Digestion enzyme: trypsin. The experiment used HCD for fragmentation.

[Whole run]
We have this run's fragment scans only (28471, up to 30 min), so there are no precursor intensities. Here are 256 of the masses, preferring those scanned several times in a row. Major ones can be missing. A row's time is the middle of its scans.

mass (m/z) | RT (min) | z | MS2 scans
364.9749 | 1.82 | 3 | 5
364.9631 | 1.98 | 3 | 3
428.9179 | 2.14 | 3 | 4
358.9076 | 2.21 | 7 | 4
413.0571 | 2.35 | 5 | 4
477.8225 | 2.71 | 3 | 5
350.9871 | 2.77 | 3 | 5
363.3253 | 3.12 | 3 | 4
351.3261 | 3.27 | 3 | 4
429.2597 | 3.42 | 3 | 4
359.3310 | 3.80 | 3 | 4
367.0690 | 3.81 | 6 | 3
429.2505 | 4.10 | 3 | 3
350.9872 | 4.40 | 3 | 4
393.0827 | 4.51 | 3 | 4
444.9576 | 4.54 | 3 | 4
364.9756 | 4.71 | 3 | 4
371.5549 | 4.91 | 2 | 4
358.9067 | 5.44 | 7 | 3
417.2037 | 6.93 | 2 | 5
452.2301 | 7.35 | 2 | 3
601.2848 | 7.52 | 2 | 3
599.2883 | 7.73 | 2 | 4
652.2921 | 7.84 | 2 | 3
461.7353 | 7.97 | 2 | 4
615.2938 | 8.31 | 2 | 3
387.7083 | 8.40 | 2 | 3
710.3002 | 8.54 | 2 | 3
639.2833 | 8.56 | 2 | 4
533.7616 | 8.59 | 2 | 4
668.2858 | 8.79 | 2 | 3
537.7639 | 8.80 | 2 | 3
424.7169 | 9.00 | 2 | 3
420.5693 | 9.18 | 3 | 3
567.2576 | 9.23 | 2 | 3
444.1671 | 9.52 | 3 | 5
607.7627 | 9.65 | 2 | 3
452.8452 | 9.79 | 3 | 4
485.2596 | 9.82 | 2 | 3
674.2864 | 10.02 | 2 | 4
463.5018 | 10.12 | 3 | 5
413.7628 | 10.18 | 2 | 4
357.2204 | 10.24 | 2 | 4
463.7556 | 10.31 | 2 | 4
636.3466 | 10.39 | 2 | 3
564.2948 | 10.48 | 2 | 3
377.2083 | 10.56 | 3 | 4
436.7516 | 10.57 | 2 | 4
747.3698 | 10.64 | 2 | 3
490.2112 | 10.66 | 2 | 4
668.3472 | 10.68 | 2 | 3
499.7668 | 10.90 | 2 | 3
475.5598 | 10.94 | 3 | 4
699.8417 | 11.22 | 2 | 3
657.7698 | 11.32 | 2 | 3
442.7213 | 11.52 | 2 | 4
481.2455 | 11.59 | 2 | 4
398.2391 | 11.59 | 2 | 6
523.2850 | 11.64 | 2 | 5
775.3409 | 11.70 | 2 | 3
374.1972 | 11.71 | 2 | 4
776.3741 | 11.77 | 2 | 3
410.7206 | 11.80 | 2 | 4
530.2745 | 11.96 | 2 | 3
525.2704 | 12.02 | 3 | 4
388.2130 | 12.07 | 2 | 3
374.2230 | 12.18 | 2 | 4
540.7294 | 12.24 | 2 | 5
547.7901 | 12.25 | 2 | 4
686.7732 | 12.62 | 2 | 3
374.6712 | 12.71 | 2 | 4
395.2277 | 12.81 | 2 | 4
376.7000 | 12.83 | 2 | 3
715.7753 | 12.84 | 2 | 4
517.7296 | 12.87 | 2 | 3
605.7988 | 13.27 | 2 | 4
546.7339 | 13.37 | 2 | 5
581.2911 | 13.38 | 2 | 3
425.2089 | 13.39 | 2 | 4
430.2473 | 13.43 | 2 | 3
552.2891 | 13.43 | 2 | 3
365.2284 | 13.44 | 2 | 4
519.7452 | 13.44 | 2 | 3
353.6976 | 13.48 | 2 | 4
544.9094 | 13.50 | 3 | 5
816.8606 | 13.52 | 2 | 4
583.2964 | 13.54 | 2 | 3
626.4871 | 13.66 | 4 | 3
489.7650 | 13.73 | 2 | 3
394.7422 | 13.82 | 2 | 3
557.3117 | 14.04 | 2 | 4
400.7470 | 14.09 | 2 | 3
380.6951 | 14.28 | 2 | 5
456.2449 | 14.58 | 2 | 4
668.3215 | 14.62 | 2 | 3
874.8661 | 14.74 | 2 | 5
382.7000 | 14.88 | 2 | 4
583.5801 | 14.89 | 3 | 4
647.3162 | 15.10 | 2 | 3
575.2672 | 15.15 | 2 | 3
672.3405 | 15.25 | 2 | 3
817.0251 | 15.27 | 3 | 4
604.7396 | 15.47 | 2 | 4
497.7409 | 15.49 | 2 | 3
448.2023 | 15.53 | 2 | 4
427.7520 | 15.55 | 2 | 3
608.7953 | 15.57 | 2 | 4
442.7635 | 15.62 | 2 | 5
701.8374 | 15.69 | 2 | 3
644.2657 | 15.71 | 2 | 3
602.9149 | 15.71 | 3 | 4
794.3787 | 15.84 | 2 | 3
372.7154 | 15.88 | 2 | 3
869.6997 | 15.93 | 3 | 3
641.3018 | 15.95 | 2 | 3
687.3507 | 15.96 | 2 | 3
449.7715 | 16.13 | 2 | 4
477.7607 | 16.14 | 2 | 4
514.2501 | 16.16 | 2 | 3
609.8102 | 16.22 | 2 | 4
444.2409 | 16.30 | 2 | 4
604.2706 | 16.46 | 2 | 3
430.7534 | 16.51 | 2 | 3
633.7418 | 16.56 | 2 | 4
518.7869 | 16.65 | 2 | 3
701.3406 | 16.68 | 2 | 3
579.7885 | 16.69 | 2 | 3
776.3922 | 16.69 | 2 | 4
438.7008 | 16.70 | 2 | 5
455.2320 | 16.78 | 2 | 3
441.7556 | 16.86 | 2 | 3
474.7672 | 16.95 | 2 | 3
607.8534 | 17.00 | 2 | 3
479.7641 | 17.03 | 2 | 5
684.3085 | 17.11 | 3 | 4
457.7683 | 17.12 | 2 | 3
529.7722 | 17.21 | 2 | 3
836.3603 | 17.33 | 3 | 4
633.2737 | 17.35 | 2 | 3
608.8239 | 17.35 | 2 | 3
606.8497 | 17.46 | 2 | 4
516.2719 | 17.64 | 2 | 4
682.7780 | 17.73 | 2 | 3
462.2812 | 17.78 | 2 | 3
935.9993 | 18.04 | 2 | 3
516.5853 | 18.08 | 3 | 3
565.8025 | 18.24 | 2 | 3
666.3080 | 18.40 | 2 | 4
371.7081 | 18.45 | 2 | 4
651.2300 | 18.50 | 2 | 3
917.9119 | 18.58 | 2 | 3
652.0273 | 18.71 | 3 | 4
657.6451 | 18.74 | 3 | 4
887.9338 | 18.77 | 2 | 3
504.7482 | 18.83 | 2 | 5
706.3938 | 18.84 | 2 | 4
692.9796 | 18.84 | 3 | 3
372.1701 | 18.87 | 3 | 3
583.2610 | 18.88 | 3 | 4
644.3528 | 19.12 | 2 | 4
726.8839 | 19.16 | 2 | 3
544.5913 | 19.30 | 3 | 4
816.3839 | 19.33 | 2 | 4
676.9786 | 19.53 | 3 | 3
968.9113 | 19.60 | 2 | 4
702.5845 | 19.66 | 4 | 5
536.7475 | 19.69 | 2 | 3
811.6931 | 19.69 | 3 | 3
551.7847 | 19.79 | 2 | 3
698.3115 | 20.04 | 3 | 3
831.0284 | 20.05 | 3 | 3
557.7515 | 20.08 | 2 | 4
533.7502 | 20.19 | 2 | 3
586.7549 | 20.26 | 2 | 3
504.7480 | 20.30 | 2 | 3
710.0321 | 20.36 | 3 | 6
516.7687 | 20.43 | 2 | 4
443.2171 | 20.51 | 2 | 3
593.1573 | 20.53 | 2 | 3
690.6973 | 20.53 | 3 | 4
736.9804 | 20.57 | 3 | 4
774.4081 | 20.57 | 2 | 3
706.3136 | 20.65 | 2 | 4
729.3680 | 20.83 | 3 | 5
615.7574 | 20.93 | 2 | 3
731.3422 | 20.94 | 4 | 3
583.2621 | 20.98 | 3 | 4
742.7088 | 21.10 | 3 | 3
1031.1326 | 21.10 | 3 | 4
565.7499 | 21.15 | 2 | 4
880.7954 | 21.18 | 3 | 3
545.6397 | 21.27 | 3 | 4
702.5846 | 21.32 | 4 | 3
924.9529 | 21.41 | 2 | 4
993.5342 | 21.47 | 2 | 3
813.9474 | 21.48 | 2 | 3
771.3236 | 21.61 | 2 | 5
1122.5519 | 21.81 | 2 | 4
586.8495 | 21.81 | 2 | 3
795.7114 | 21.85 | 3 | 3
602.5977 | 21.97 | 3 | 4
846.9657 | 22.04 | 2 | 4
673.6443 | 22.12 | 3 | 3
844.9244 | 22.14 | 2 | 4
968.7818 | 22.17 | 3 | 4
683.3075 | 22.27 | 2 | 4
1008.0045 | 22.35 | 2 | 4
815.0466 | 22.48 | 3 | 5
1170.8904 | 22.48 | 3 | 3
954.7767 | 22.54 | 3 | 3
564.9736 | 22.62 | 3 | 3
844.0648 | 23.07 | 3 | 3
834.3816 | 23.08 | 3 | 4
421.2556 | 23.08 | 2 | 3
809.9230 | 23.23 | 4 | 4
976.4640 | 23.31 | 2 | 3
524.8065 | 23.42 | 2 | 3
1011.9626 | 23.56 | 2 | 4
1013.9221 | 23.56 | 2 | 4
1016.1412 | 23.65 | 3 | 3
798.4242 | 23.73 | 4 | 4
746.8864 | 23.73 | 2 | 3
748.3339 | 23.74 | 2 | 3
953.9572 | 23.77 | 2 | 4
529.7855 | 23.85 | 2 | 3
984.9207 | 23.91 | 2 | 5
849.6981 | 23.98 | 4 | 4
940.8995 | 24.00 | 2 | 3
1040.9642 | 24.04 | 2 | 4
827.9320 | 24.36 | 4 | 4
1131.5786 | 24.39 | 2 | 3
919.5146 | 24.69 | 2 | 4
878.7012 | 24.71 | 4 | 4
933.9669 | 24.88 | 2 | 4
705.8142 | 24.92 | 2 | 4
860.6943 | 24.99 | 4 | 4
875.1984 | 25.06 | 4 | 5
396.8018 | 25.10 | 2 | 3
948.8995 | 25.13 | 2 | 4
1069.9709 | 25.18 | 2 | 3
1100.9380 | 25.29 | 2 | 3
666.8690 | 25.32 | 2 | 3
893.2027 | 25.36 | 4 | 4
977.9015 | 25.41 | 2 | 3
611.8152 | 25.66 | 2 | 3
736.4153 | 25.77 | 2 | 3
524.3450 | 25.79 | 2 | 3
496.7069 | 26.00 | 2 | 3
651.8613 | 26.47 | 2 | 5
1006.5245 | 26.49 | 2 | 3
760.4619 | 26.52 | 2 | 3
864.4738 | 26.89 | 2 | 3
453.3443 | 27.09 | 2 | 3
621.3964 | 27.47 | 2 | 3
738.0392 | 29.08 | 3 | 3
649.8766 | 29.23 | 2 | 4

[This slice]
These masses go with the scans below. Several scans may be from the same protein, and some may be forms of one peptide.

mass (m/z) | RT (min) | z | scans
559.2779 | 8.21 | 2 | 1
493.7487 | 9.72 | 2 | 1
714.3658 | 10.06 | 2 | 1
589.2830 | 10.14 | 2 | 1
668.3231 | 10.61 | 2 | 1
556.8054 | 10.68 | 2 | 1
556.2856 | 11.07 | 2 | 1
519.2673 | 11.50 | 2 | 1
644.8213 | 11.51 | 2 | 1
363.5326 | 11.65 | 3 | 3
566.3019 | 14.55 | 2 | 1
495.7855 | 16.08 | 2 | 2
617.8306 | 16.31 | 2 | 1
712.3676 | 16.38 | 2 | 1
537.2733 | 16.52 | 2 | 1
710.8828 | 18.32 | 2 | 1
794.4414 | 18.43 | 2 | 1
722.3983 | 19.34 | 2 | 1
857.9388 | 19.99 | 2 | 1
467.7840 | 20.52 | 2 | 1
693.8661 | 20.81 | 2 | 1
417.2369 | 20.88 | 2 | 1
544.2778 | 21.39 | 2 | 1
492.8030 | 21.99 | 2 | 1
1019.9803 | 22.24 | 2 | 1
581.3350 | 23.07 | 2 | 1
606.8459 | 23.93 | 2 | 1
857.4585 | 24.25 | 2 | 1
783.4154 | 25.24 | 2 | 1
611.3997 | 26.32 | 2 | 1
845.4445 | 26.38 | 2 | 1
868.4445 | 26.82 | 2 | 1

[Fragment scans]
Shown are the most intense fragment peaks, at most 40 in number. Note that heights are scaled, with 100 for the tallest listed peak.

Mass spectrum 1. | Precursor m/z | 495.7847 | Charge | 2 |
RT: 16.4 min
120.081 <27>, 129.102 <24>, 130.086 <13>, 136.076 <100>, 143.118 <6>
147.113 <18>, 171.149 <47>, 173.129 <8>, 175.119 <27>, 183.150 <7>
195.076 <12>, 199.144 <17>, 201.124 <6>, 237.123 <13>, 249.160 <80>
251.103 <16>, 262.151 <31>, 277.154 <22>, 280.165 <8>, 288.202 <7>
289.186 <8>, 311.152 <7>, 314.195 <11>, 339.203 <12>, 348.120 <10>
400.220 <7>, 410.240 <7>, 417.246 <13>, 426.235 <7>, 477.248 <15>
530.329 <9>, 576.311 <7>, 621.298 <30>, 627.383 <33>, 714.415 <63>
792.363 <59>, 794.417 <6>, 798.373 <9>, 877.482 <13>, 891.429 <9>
Identified fragments:
m/z 147.113: y1
m/z 289.186: y3
m/z 417.246: y4
m/z 530.329: y5
m/z 627.383: y6
m/z 314.195: y6^2
m/z 714.415: y7
m/z 877.482: y8
m/z 277.154: b2
m/z 129.102: y1-18
m/z 130.086: y1-17
m/z 201.124: y2-17
m/z 400.220: y4-17
m/z 249.160: a2
m/z 251.103: internal YS
m/z 339.203: internal PLQ
m/z 410.240: internal PLQA
m/z 426.235: internal SPLQ
m/z 136.076: imm. Y
Assignment: LYSPLQAAK (prob. 99%)

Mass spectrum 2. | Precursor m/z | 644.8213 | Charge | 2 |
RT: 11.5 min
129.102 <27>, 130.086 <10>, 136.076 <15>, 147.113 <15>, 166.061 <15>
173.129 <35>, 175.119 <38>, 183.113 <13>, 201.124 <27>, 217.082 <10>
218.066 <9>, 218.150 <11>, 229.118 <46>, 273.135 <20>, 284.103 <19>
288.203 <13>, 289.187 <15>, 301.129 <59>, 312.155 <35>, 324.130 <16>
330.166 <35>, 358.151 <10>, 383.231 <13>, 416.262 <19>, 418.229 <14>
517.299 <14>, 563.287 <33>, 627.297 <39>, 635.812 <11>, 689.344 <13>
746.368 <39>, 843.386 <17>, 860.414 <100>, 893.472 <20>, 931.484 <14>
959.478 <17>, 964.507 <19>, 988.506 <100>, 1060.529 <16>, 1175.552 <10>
Identified fragments:
m/z 147.113: y1
m/z 218.150: y2
m/z 289.187: y3
m/z 418.229: y4
m/z 517.299: y5
m/z 689.344: y7
m/z 746.368: y8
m/z 860.414: y9
m/z 959.478: y10
m/z 1060.529: y11
m/z 1175.552: y12
m/z 229.118: b2
m/z 330.166: b3
m/z 129.102: y1-18
m/z 130.086: y1-17
m/z 843.386: y9-17
m/z 312.155: b3-18
m/z 201.124: a2
m/z 635.812: p-18^2
m/z 217.082: internal DT
Assignment: IDTVNGGDVEAAK (prob. 99%)

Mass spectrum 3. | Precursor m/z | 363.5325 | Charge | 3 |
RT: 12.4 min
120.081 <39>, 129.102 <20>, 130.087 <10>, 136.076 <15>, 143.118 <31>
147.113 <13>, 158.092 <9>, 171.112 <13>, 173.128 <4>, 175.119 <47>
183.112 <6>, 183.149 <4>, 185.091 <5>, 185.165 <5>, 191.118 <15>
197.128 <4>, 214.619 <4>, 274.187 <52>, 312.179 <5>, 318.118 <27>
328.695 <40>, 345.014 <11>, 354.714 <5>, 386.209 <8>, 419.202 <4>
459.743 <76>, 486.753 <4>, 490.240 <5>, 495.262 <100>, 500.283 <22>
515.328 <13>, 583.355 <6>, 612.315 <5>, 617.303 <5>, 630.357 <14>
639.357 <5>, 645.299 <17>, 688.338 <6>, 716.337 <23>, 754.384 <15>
Identified fragments:
m/z 175.119: y1
m/z 274.187: y2
m/z 500.283: y4
m/z 328.695: y5^2
m/z 386.209: y6^2
m/z 459.743: y7^2
m/z 495.262: y8^2
m/z 171.112: b2
m/z 158.092: y1-17
m/z 639.357: y5-17
m/z 754.384: y6-17
m/z 486.753: y8-17^2
m/z 143.118: a2
m/z 419.202: internal FDR
m/z 490.240: internal AFDR
m/z 120.081: imm. F
Assignment: VAFDRPEVR (prob. 99%)

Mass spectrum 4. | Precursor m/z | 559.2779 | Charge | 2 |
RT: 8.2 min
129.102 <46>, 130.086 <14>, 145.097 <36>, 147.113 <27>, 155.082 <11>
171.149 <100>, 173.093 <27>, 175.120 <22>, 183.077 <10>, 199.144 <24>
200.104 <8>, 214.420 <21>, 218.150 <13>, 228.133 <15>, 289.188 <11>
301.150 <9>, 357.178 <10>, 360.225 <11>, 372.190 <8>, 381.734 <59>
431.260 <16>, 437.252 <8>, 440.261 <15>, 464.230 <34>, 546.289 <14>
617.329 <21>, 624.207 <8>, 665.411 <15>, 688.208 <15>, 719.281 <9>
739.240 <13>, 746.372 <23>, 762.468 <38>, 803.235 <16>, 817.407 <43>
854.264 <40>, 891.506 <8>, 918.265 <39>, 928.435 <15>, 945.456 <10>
Identified fragments:
m/z 147.113: y1
m/z 218.150: y2
m/z 289.188: y3
m/z 360.225: y4
m/z 431.260: y5
m/z 546.289: y6
m/z 617.329: y7
m/z 746.372: y8
m/z 817.407: y9
m/z 945.456: y10
m/z 173.093: b2
m/z 301.150: b3
m/z 372.190: b4
m/z 129.102: y1-18
m/z 130.086: y1-17
m/z 928.435: y10-17
m/z 464.230: y10-18^2
m/z 155.082: b2-18
m/z 145.097: a2
Assignment: TAQAEADAAAAK (prob. 99%)

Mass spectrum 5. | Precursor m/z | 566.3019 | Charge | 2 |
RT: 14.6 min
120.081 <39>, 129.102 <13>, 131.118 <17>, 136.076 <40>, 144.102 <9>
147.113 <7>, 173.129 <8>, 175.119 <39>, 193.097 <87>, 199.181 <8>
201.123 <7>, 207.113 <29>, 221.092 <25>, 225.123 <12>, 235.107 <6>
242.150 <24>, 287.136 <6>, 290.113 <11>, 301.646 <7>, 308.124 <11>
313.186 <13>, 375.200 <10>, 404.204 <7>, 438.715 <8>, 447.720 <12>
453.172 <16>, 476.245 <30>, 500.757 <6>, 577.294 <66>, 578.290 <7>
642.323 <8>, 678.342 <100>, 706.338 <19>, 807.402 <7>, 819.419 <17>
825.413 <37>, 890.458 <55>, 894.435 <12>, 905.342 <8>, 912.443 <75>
Identified fragments:
m/z 175.119: y1
m/z 476.245: y4
m/z 577.294: y5
m/z 706.338: y6
m/z 819.419: y7
m/z 890.458: y8
m/z 242.150: b2
m/z 313.186: b3
m/z 500.757: y9-18^2
m/z 225.123: b2-17
Assignment: LQALETVSDR (prob. 99%)
Another precursor seems to contribute: GYSFTTTAER (2+), giving b2 221.092, b3 308.124, y3 375.200, y6 678.342, y7 825.413, y8 912.443

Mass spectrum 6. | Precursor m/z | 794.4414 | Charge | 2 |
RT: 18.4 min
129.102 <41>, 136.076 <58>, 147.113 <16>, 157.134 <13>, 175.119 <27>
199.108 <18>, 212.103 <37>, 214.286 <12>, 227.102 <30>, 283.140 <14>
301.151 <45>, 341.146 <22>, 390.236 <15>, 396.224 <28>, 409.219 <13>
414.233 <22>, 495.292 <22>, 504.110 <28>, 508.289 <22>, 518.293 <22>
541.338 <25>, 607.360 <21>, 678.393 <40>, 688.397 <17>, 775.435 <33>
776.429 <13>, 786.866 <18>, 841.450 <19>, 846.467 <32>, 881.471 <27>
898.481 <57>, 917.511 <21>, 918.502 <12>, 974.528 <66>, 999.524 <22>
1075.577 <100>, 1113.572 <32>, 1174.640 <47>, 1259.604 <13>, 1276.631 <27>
Identified fragments:
m/z 147.113: y1
m/z 390.236: y4
m/z 518.293: y6
m/z 688.397: y8
m/z 775.435: y9
m/z 846.467: y10
m/z 917.511: y11
m/z 974.528: y12
m/z 1075.577: y13
m/z 1174.640: y14
m/z 301.151: b4
m/z 414.233: b5
m/z 129.102: y1-18
m/z 212.103: b3-18
m/z 283.140: b4-18
m/z 396.224: b5-18
m/z 495.292: b6-18
Assignment: GTAALVTGAASGLGAATAK (prob. 99%)

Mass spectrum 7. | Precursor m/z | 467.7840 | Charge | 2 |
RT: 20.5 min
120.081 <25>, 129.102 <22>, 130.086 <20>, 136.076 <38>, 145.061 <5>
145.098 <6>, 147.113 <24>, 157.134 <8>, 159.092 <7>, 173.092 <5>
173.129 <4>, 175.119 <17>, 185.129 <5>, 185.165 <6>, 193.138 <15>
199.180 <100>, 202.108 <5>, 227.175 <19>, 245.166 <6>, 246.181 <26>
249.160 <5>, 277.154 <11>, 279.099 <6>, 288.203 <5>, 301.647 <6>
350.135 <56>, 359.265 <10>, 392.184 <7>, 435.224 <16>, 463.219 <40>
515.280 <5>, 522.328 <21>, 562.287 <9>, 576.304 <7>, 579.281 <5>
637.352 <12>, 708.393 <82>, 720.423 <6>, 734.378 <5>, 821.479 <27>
Identified fragments:
m/z 147.113: y1
m/z 246.181: y2
m/z 359.265: y3
m/z 522.328: y4
m/z 637.352: y5
m/z 708.393: y6
m/z 821.479: y7
m/z 227.175: b2
m/z 576.304: b5
m/z 129.102: y1-18
m/z 130.086: y1-17
m/z 199.180: a2
m/z 157.134: internal LA-28
m/z 185.129: internal LA
m/z 249.160: internal YL-28
m/z 277.154: internal YL
m/z 279.099: internal DY
m/z 350.135: internal ADY
m/z 392.184: internal DYL
m/z 463.219: internal LADY
m/z 136.076: imm. Y
Assignment: LLADYLVK (prob. 99%)

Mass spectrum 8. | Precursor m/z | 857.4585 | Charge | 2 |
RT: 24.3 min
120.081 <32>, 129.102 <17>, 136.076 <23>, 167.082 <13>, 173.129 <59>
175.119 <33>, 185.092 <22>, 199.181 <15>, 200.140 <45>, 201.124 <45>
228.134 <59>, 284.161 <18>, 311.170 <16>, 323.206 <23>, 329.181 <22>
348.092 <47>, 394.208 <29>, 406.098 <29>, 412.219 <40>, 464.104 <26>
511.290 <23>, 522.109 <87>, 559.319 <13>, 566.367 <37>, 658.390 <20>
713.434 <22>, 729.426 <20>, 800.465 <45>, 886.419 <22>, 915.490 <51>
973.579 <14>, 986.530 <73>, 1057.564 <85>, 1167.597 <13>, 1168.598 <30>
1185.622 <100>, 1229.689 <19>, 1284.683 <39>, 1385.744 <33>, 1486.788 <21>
Identified fragments:
m/z 175.119: y1
m/z 559.319: y5
m/z 658.390: y6
m/z 729.426: y7
m/z 800.465: y8
m/z 915.490: y9
m/z 986.530: y10
m/z 1057.564: y11
m/z 1185.622: y12
m/z 1284.683: y13
m/z 1385.744: y14
m/z 1486.788: y15
m/z 228.134: b2
m/z 329.181: b3
m/z 1168.598: y12-17
m/z 311.170: b3-18
m/z 412.219: b4-18
m/z 511.290: b5-18
m/z 200.140: a2
m/z 173.129: internal TV-28
m/z 201.124: internal TV
Assignment: NLTTVQAADAAVEAAIR (prob. 99%)

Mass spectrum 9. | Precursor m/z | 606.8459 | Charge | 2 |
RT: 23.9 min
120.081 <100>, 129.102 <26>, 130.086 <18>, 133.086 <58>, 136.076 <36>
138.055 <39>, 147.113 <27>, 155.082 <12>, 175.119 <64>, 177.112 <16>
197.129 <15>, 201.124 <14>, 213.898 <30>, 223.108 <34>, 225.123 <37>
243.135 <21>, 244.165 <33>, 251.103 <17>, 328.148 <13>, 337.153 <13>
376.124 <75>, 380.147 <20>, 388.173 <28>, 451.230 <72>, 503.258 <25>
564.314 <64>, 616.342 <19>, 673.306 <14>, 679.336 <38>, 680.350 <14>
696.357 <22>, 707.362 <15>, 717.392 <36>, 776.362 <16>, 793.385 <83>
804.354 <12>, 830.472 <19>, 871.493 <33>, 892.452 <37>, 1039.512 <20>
Identified fragments:
m/z 147.113: y1
m/z 244.165: y2
m/z 871.493: y8
m/z 243.135: b2
m/z 129.102: y1-18
m/z 130.086: y1-17
m/z 225.123: b2-18
Assignment: (ac)-SLVTEAINVPK (prob. 70%)

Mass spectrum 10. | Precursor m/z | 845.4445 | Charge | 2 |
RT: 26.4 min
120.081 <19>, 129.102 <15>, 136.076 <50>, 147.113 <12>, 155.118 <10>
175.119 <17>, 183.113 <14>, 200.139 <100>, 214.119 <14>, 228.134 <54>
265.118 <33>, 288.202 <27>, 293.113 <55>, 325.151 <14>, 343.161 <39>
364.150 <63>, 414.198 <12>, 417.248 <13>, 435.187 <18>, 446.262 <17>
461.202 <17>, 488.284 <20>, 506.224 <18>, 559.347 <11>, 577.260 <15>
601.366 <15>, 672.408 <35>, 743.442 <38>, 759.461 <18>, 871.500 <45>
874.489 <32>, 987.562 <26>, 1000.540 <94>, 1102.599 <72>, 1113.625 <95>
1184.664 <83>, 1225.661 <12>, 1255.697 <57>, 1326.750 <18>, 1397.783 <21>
Identified fragments:
m/z 175.119: y1
m/z 288.202: y2
m/z 417.248: y3
m/z 488.284: y4
m/z 601.366: y5
m/z 672.408: y6
m/z 743.442: y7
m/z 871.500: y8
m/z 1000.540: y9
m/z 1113.625: y10
m/z 1184.664: y11
m/z 1255.697: y12
m/z 1326.750: y13
m/z 1397.783: y14
m/z 293.113: b2
m/z 364.150: b3
m/z 435.187: b4
m/z 506.224: b5
m/z 577.260: b6
m/z 265.118: a2
m/z 214.119: internal AAA
m/z 343.161: internal EAAA
m/z 136.076: imm. Y
Assignment: YEAAAALEQAALAELR (prob. 99%)

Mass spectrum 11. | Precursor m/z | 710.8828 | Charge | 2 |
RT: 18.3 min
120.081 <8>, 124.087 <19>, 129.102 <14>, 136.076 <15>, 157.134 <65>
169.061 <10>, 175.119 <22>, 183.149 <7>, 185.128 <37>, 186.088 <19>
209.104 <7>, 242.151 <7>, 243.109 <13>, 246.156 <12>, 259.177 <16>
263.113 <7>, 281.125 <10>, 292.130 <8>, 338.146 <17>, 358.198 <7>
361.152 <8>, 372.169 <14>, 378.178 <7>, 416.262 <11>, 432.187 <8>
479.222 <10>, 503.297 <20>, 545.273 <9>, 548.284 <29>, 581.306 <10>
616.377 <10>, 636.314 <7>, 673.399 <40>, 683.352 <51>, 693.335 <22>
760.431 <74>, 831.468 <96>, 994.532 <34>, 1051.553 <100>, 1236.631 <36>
Identified fragments:
m/z 175.119: y1
m/z 246.156: y2
m/z 416.262: y4
m/z 503.297: y5
m/z 616.377: y6
m/z 673.399: y7
m/z 760.431: y8
m/z 831.468: y9
m/z 994.532: y10
m/z 1051.553: y11
m/z 1236.631: y13
m/z 185.128: b2
m/z 242.151: b3
m/z 581.306: y12-18^2
m/z 157.134: a2
m/z 186.088: internal GQ
m/z 243.109: internal GQG
m/z 292.130: internal GYA
m/z 136.076: imm. Y
Assignment: AIGQGYASGLSGIAR (prob. 99%)

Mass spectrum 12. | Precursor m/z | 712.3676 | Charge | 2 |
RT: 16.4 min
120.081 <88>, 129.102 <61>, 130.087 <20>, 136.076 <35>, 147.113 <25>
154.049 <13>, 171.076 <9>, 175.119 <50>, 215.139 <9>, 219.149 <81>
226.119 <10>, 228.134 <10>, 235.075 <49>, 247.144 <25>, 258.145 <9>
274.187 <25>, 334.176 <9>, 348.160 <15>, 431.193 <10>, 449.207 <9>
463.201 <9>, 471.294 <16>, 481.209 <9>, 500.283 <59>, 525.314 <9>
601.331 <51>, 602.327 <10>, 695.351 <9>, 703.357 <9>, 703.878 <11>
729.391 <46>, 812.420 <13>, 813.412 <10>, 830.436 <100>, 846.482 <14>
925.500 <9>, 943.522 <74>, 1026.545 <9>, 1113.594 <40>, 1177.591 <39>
Identified fragments:
m/z 175.119: y1
m/z 274.187: y2
m/z 500.283: y4
m/z 601.331: y5
m/z 729.391: y6
m/z 830.436: y7
m/z 943.522: y8
m/z 1177.591: y10
m/z 247.144: b2
m/z 334.176: b3
m/z 481.209: b4
m/z 812.420: y7-18
m/z 813.412: y7-17
m/z 1113.594: y10-64
m/z 463.201: b4-18
m/z 219.149: a2
m/z 703.357: p-18^2
m/z 215.139: internal LT
m/z 235.075: internal SM(ox)
m/z 348.160: internal SM(ox)L
m/z 449.207: internal SM(ox)LT
m/z 120.081: imm. F
Assignment: FVSM(ox)LTQTPEVR (prob. 99%)

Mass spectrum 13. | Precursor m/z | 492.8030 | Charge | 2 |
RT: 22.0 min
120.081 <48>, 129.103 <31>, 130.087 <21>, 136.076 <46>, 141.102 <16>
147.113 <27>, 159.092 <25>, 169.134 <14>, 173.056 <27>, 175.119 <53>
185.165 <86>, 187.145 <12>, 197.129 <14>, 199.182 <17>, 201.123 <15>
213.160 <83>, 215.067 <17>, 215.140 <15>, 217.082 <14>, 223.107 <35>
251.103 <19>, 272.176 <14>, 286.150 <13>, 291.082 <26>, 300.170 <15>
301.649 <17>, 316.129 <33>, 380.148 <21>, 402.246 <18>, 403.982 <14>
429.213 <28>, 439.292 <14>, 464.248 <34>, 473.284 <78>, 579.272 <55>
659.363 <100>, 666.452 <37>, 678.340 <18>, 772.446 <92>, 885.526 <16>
Identified fragments:
m/z 175.119: y1
m/z 402.246: y3
m/z 473.284: y4
m/z 659.363: y5
m/z 772.446: y6
m/z 885.526: y7
m/z 213.160: b2
m/z 286.150: y2-17
m/z 185.165: a2
m/z 272.176: internal LW-28
m/z 300.170: internal LW
m/z 159.092: imm. W
Assignment: VLLWAVQR (prob. 99%)

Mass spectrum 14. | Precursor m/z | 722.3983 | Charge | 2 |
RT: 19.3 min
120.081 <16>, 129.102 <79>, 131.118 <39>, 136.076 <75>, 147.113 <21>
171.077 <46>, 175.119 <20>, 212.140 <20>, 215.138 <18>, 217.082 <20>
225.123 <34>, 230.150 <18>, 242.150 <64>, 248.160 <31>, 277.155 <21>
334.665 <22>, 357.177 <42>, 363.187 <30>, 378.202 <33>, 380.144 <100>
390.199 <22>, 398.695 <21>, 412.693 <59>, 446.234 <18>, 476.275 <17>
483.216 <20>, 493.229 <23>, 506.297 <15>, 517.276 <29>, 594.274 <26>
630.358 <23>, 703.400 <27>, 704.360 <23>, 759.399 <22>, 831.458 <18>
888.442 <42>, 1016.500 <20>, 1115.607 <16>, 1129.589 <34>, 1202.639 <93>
Identified fragments:
m/z 147.113: y1
m/z 248.160: y2
m/z 363.187: y3
m/z 476.275: y4
m/z 703.400: y6
m/z 831.458: y7
m/z 1115.607: y10
m/z 1202.639: y11
m/z 242.150: b2
m/z 129.102: y1-18
m/z 230.150: y2-18
m/z 225.123: b2-17
m/z 483.216: b5-17
Assignment: IQSGNLQNLIDTK (prob. 99%)

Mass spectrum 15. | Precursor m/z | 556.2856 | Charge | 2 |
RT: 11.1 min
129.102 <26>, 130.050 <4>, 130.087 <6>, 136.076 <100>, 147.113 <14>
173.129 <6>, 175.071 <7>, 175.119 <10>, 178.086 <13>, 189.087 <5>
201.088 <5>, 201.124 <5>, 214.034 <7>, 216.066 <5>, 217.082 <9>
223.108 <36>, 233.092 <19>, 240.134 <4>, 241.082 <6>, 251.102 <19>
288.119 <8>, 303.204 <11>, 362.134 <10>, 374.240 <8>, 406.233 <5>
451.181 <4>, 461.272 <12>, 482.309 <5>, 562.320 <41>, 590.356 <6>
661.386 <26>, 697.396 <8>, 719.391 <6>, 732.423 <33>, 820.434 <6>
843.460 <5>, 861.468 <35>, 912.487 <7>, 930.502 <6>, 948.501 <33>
Identified fragments:
m/z 147.113: y1
m/z 303.204: y3
m/z 374.240: y4
m/z 461.272: y5
m/z 562.320: y6
m/z 661.386: y7
m/z 732.423: y8
m/z 861.468: y9
m/z 948.501: y10
m/z 251.102: b2
m/z 451.181: b4
m/z 129.102: y1-18
m/z 130.087: y1-17
m/z 843.460: y9-18
m/z 930.502: y10-18
m/z 233.092: b2-18
m/z 362.134: b3-18
m/z 223.108: a2
m/z 173.129: internal VT-28
m/z 189.087: internal TS
m/z 201.088: internal EA
m/z 201.124: internal VT
m/z 217.082: internal SE
m/z 288.119: internal SEA
m/z 136.076: imm. Y
Assignment: YSEAVTSAGVK (prob. 99%)

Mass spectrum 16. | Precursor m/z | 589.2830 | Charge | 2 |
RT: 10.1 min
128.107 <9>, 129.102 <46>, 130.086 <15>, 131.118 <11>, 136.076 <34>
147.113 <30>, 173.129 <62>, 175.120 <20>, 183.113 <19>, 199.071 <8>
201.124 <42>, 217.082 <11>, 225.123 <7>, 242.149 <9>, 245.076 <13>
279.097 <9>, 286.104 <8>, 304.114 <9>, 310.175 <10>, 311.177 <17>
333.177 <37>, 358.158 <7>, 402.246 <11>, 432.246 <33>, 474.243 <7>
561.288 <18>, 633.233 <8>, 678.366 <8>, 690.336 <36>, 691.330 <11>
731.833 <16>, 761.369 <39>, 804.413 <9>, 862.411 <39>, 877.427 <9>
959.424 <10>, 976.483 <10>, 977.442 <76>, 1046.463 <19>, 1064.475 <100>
Identified fragments:
m/z 147.113: y1
m/z 333.177: y3
m/z 432.246: y4
m/z 561.288: y5
m/z 690.336: y6
m/z 761.369: y7
m/z 862.411: y8
m/z 977.442: y9
m/z 1064.475: y10
m/z 201.124: b2
m/z 129.102: y1-18
m/z 130.086: y1-17
m/z 959.424: y9-18
m/z 1046.463: y10-18
m/z 183.113: b2-18
m/z 173.129: a2
m/z 199.071: internal DT-18
m/z 217.082: internal DT
m/z 286.104: internal SDT-18
m/z 304.114: internal SDT
Assignment: ISDTAEEVGEK (prob. 99%)

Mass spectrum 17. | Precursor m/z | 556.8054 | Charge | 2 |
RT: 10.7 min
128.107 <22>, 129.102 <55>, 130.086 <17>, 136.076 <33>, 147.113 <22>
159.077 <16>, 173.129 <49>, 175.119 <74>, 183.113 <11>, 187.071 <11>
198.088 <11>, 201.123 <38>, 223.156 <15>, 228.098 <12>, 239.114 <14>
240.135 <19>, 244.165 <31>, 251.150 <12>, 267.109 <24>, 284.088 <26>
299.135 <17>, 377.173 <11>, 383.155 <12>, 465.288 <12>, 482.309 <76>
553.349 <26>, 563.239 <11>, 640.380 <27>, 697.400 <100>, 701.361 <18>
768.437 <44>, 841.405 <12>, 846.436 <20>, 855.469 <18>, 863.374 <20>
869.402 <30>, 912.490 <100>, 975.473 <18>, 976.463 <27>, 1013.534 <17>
Identified fragments:
m/z 175.119: y1
m/z 482.309: y4
m/z 553.349: y5
m/z 640.380: y6
m/z 697.400: y7
m/z 768.437: y8
m/z 855.469: y9
m/z 912.490: y10
m/z 1013.534: y11
m/z 201.123: b2
m/z 183.113: b2-18
m/z 240.135: b3-18
m/z 173.129: a2
m/z 159.077: internal TG
Assignment: VTGSAGSAPPLR (prob. 99%)

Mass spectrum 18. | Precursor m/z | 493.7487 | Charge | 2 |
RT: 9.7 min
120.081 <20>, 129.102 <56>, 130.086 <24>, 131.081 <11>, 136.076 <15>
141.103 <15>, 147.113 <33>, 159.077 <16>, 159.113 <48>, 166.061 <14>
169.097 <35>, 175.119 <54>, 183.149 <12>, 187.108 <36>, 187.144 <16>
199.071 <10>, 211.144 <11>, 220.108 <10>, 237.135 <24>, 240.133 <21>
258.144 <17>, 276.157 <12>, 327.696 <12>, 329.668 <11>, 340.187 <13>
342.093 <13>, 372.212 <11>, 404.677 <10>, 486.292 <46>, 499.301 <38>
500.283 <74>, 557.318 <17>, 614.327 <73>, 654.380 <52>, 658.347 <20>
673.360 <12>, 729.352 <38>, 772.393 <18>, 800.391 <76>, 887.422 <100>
Identified fragments:
m/z 175.119: y1
m/z 500.283: y4
m/z 614.327: y5
m/z 729.352: y6
m/z 800.391: y7
m/z 887.422: y8
m/z 187.108: b2
m/z 258.144: b3
m/z 169.097: b2-18
m/z 240.133: b3-18
m/z 159.113: a2
m/z 131.081: internal SA-28
m/z 159.077: internal SA
Assignment: VSADNPVER (prob. 99%)

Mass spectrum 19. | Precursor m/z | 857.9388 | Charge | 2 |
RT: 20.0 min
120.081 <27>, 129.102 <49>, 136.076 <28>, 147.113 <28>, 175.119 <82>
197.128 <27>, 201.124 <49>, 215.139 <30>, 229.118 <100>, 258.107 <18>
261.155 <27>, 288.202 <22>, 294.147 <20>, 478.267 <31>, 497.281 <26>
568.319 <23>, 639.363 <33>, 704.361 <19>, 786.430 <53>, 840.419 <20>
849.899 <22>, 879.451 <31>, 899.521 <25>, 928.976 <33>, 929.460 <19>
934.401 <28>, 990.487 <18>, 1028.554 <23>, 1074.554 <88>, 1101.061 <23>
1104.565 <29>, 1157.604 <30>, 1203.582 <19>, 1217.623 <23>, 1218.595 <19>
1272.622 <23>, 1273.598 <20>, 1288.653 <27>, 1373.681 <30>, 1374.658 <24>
Identified fragments:
m/z 147.113: y1
m/z 261.155: y3
m/z 497.281: y5
m/z 568.319: y6
m/z 639.363: y7
m/z 786.430: y8
m/z 899.521: y9
m/z 1028.554: y10
m/z 1157.604: y11
m/z 1272.622: y12
m/z 1373.681: y13
m/z 229.118: b2
m/z 929.460: b8
m/z 1218.595: b11
m/z 129.102: y1-18
m/z 201.124: a2
m/z 197.128: internal LT-18
m/z 215.139: internal LT
m/z 120.081: imm. F
Assignment: VELTDEEIFAAHVGGK (prob. 99%)

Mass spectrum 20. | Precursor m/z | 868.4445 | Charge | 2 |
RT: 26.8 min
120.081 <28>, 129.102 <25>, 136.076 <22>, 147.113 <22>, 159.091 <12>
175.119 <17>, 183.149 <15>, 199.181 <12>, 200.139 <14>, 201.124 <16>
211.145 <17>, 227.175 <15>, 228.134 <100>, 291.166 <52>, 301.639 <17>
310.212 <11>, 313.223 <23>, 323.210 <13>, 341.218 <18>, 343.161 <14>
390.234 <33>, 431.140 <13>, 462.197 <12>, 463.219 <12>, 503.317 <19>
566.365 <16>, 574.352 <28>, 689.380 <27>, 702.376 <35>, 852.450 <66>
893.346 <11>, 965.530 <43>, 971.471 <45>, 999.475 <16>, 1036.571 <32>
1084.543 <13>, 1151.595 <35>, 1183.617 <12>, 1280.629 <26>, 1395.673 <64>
Identified fragments:
m/z 147.113: y1
m/z 291.166: y3
m/z 390.234: y4
m/z 503.317: y5
m/z 574.352: y6
m/z 689.380: y7
m/z 852.450: y8
m/z 965.530: y9
m/z 1036.571: y10
m/z 1151.595: y11
m/z 1280.629: y12
m/z 1395.673: y13
m/z 228.134: b3
m/z 341.218: b4
m/z 129.102: y1-18
m/z 323.210: b4-18
m/z 200.139: a3
m/z 313.223: a4
m/z 199.181: internal LI-28
m/z 227.175: internal LI
m/z 431.140: internal DEDA
m/z 463.219: internal DALY
m/z 136.076: imm. Y
Assignment: GGLIDEDALYDALVSGK (prob. 99%)

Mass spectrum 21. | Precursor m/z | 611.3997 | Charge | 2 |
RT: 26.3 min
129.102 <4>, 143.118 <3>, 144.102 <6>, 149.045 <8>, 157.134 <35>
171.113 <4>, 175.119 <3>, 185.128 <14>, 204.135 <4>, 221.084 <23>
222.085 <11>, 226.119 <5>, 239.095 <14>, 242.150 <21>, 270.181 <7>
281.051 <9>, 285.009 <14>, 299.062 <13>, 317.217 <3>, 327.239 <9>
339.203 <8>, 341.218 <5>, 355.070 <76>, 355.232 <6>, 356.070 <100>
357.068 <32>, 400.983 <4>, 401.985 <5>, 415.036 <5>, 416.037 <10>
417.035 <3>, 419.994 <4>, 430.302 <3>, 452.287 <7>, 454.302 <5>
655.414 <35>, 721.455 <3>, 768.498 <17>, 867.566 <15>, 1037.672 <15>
Identified fragments:
m/z 204.135: y2
m/z 317.217: y3
m/z 430.302: y4
m/z 655.414: y6
m/z 768.498: y7
m/z 867.566: y8
m/z 1037.672: y10
m/z 185.128: b2
m/z 242.150: b3
m/z 355.232: b4
m/z 454.302: b5
m/z 129.102: y1-18
m/z 157.134: a2
m/z 327.239: a4
m/z 270.181: internal GLV
m/z 339.203: internal LPQ
m/z 452.287: internal LPQL
Assignment: AIGLVLPQLLGK (prob. 99%)

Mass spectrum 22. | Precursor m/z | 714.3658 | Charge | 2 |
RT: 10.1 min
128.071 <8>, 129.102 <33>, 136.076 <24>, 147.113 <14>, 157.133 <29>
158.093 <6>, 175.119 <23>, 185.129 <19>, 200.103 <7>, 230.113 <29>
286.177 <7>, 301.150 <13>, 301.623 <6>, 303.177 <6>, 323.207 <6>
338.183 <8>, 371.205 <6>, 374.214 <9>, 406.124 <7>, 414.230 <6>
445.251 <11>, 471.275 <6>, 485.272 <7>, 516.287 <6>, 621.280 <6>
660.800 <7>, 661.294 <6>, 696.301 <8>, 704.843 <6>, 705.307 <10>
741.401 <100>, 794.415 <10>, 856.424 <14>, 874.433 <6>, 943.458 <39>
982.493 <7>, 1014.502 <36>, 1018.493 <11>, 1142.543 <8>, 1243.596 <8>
Identified fragments:
m/z 175.119: y1
m/z 303.177: y2
m/z 374.214: y3
m/z 445.251: y4
m/z 516.287: y5
m/z 741.401: y7
m/z 371.205: y7^2
m/z 856.424: y8
m/z 943.458: y9
m/z 1014.502: y10
m/z 1142.543: y11
m/z 1243.596: y12
m/z 185.129: b2
m/z 286.177: b3
m/z 414.230: b4
m/z 485.272: b5
m/z 158.093: y1-17
m/z 157.133: a2
m/z 200.103: internal QA
m/z 230.113: internal TQ
m/z 301.150: internal TQA
Assignment: AITQASDPQAAAQR (prob. 99%)

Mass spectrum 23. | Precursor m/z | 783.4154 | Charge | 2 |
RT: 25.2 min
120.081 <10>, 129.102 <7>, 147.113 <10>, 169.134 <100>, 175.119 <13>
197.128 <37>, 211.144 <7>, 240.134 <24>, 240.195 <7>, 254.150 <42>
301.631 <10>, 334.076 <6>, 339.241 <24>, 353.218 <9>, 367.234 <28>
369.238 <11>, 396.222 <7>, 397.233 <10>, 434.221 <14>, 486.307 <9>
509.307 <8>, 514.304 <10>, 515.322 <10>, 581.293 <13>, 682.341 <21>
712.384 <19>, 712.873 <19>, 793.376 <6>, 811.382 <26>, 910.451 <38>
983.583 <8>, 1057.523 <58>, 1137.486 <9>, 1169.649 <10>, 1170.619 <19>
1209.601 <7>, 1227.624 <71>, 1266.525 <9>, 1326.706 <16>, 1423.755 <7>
Identified fragments:
m/z 147.113: y1
m/z 434.221: y4
m/z 581.293: y5
m/z 682.341: y6
m/z 811.382: y7
m/z 910.451: y8
m/z 1057.523: y9
m/z 1227.624: y11
m/z 1326.706: y12
m/z 1423.755: y13
m/z 712.384: y13^2
m/z 240.134: b3
m/z 396.222: b5
m/z 509.307: b6
m/z 129.102: y1-18
m/z 793.376: y7-18
m/z 1209.601: y11-18
m/z 169.134: internal PV-28
m/z 197.128: internal PV
m/z 254.150: internal PVG
m/z 367.234: internal PVGL
m/z 514.304: internal PVGLF
m/z 120.081: imm. F
Assignment: AAPVGLFVETFGTEK (prob. 99%)

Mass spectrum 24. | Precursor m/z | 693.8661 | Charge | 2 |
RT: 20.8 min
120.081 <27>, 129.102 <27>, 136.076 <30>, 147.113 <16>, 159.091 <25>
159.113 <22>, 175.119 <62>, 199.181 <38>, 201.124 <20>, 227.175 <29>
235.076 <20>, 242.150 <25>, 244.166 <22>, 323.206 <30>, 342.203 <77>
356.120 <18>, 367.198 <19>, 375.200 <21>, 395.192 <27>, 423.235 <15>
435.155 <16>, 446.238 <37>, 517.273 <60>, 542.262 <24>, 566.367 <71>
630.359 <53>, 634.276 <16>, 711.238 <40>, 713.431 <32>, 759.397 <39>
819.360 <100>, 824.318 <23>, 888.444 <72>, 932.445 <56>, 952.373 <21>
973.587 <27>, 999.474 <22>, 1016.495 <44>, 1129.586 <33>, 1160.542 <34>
Identified fragments:
m/z 175.119: y1
m/z 634.276: y5
m/z 819.360: y7
m/z 932.445: y8
m/z 1160.542: y10
m/z 227.175: b2
m/z 342.203: b3
m/z 199.181: a2
Assignment: ILDLLGQSEENR (prob. 99%)

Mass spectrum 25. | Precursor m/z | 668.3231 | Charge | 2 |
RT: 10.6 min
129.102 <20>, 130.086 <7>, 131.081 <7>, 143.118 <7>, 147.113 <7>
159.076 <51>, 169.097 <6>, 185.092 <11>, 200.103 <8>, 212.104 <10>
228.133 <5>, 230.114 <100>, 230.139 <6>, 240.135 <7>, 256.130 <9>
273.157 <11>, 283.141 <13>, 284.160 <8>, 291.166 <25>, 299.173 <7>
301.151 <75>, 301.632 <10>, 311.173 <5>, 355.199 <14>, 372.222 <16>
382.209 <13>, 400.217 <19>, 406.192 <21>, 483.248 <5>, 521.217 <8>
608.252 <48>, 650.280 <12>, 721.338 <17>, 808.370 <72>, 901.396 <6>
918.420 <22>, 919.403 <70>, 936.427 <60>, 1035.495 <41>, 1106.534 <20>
Identified fragments:
m/z 147.113: y1
m/z 291.166: y3
m/z 406.192: y4
m/z 521.217: y5
m/z 608.252: y6
m/z 721.338: y7
m/z 808.370: y8
m/z 936.427: y9
m/z 1035.495: y10
m/z 1106.534: y11
m/z 159.076: b2
m/z 230.114: b3
m/z 301.151: b4
m/z 400.217: b5
m/z 129.102: y1-18
m/z 130.086: y1-17
m/z 273.157: y3-18
m/z 918.420: y9-18
m/z 919.403: y9-17
m/z 212.104: b3-18
m/z 283.141: b4-18
m/z 382.209: b5-18
m/z 131.081: a2
m/z 372.222: a5
m/z 200.103: internal GAA
m/z 228.133: internal VQ
m/z 299.173: internal AVQ
Assignment: TGAAVQSISDDGSK (prob. 99%)

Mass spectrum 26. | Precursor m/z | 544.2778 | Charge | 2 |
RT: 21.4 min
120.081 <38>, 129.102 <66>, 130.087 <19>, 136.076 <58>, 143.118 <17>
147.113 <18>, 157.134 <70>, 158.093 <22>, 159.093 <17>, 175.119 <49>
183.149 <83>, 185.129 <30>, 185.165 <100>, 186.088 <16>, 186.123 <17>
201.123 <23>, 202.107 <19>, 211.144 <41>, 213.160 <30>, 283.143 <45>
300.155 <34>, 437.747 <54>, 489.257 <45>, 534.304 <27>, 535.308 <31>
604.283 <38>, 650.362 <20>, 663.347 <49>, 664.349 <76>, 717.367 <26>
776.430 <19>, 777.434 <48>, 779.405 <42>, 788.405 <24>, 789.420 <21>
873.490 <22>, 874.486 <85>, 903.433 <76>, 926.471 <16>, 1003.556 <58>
Identified fragments:
m/z 175.119: y1
m/z 489.257: y4
m/z 604.283: y5
m/z 717.367: y6
m/z 788.405: y7
m/z 903.433: y8
m/z 185.129: b2
m/z 300.155: b3
m/z 158.093: y1-17
m/z 157.134: a2
m/z 159.093: imm. W
Assignment: ALDALDGWAR (prob. 99%)

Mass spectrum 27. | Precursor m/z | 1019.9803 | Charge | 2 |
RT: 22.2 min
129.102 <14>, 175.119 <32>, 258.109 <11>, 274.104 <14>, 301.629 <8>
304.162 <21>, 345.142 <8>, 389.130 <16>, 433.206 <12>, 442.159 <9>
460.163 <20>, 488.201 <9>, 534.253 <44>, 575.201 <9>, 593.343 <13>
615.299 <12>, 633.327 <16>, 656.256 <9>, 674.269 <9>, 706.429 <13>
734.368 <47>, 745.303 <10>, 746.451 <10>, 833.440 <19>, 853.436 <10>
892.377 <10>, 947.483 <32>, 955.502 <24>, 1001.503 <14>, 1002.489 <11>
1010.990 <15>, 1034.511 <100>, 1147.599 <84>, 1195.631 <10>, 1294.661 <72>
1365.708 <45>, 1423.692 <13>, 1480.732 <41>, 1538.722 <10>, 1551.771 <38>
Identified fragments:
m/z 175.119: y1
m/z 304.162: y2
m/z 433.206: y3
m/z 534.253: y4
m/z 633.327: y5
m/z 734.368: y6
m/z 833.440: y7
m/z 947.483: y8
m/z 1034.511: y9
m/z 1147.599: y10
m/z 1294.661: y11
m/z 1365.708: y12
m/z 1480.732: y13
m/z 1551.771: y14
m/z 488.201: b5
m/z 674.269: b7
m/z 745.303: b8
m/z 892.377: b9
m/z 656.256: b7-18
m/z 1010.990: p-18^2
m/z 258.109: internal GEA
m/z 274.104: internal SGE
m/z 345.142: internal SGEA
m/z 389.130: internal DSGE
Assignment: VDSGEADAFLSNVTVTEER (prob. 99%)

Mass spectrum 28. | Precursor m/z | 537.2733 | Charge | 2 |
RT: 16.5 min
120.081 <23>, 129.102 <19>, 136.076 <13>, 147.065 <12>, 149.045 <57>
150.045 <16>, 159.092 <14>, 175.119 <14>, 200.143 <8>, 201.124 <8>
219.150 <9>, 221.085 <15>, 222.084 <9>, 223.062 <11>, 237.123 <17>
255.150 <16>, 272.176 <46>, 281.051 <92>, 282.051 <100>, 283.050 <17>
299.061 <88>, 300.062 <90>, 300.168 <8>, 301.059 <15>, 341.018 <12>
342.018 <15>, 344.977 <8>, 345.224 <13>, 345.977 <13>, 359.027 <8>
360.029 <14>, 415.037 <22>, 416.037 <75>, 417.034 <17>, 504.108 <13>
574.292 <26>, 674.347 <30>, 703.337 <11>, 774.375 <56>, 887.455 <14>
Identified fragments:
m/z 175.119: y1
m/z 345.224: y3
m/z 574.292: y6
m/z 703.337: y7
m/z 774.375: y8
m/z 887.455: y9
m/z 300.168: b2
m/z 272.176: a2
m/z 159.092: imm. W
Assignment: WIAEGGDLGR (prob. 99%)

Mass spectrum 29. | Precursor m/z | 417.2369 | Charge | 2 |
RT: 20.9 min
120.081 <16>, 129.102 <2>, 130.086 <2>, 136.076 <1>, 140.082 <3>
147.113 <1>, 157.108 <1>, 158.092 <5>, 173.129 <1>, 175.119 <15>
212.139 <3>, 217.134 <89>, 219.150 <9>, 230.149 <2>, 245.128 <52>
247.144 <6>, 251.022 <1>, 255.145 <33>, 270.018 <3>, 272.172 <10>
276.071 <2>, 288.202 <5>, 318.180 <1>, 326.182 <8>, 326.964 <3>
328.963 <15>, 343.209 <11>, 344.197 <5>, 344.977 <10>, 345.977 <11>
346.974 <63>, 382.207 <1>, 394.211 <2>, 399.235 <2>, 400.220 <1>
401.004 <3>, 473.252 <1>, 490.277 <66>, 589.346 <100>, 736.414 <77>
Identified fragments:
m/z 175.119: y1
m/z 272.172: y2
m/z 343.209: y3
m/z 490.277: y4
m/z 589.346: y5
m/z 736.414: y6
m/z 245.128: b2
m/z 344.197: b3
m/z 157.108: y1-18
m/z 158.092: y1-17
m/z 255.145: y2-17
m/z 326.182: b3-18
m/z 473.252: b4-18
m/z 217.134: a2
m/z 219.150: internal FV-28
m/z 247.144: internal FV
m/z 318.180: internal VFA
m/z 394.211: internal FVF
m/z 120.081: imm. F
Assignment: PFVFAPR (prob. 99%)

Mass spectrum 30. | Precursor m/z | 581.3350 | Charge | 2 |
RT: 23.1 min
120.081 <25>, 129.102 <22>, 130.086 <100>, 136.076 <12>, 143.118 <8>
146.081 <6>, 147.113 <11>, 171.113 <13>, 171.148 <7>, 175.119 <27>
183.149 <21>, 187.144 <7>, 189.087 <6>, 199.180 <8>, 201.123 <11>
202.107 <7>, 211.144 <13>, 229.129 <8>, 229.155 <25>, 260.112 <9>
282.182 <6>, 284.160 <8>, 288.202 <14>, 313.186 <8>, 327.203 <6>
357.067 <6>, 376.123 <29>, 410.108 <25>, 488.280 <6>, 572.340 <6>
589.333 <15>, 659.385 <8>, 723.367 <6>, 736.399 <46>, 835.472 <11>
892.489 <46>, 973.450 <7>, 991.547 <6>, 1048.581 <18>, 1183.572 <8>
Identified fragments:
m/z 175.119: y1
m/z 288.202: y2
m/z 488.280: y4
m/z 589.333: y5
m/z 736.399: y6
m/z 835.472: y7
m/z 892.489: y8
m/z 991.547: y9
m/z 1048.581: y10
m/z 171.113: b2
m/z 327.203: b4
m/z 143.118: a2
m/z 313.186: internal GVGV
m/z 120.081: imm. F
Assignment: IGVGVFTAELR (prob. 99%)

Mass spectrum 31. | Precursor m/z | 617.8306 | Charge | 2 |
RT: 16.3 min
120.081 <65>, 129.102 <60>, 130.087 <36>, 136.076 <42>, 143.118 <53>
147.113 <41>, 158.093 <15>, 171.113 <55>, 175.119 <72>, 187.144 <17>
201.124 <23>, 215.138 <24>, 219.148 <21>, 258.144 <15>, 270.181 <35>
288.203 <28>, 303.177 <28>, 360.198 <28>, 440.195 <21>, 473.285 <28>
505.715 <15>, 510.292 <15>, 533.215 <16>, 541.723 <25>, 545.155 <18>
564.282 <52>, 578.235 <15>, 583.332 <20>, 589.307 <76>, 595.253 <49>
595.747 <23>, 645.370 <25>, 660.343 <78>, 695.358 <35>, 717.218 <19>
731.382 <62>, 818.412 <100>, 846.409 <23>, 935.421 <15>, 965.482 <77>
Identified fragments:
m/z 175.119: y1
m/z 303.177: y2
m/z 360.198: y3
m/z 589.307: y6
m/z 660.343: y7
m/z 731.382: y8
m/z 818.412: y9
m/z 965.482: y10
m/z 171.113: b2
m/z 270.181: b3
m/z 158.093: y1-17
m/z 143.118: a2
m/z 120.081: imm. F
Assignment: GIVFSAAGTAGQR (prob. 99%)

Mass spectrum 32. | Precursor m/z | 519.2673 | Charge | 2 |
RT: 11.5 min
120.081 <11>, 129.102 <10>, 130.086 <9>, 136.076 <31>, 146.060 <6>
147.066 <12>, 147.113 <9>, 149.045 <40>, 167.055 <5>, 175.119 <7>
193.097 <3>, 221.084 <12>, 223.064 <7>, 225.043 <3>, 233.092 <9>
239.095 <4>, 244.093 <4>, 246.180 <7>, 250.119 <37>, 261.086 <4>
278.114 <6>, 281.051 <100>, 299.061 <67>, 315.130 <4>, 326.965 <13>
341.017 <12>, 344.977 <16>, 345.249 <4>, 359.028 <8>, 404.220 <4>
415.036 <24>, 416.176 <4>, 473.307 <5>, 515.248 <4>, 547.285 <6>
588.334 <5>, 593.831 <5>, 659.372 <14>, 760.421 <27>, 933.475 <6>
Identified fragments:
m/z 147.113: y1
m/z 246.180: y2
m/z 345.249: y3
m/z 473.307: y4
m/z 588.334: y5
m/z 659.372: y6
m/z 760.421: y7
m/z 278.114: b2
m/z 129.102: y1-18
m/z 130.086: y1-17
m/z 261.086: b2-17
m/z 250.119: a2
m/z 315.130: internal ADQ
m/z 416.176: internal TADQ
m/z 136.076: imm. Y
Assignment: NYTADQVVK (prob. 99%)

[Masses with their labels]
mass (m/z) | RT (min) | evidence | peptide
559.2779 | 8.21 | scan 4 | TAQAEADAAAAK
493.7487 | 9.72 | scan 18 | VSADNPVER
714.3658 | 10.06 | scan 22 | AITQASDPQAAAQR
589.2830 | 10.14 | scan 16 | ISDTAEEVGEK
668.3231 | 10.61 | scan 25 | TGAAVQSISDDGSK
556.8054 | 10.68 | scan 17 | VTGSAGSAPPLR
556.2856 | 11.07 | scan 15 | YSEAVTSAGVK
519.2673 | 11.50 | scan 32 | NYTADQVVK
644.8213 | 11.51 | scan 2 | IDTVNGGDVEAAK
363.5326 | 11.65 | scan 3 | VAFDRPEVR
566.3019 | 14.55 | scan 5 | LQALETVSDR
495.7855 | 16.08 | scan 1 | LYSPLQAAK
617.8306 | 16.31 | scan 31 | GIVFSAAGTAGQR
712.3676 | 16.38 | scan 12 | FVSM(ox)LTQTPEVR
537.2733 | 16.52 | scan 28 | WIAEGGDLGR
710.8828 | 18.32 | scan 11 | AIGQGYASGLSGIAR
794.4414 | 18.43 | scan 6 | GTAALVTGAASGLGAATAK
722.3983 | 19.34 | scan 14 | IQSGNLQNLIDTK
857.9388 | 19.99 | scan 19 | VELTDEEIFAAHVGGK
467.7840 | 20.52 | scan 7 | LLADYLVK
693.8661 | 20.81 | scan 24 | ILDLLGQSEENR
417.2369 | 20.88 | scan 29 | PFVFAPR
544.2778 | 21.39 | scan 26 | ALDALDGWAR
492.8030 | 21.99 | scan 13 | VLLWAVQR
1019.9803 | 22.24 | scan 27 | VDSGEADAFLSNVTVTEER
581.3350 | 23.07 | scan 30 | IGVGVFTAELR
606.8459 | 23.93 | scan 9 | (ac)-SLVTEAINVPK (uncertain)
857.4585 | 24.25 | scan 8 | NLTTVQAADAAVEAAIR
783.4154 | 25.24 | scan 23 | AAPVGLFVETFGTEK
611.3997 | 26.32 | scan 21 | AIGLVLPQLLGK
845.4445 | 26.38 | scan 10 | YEAAAALEQAALAELR
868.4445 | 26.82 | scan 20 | GGLIDEDALYDALVSGK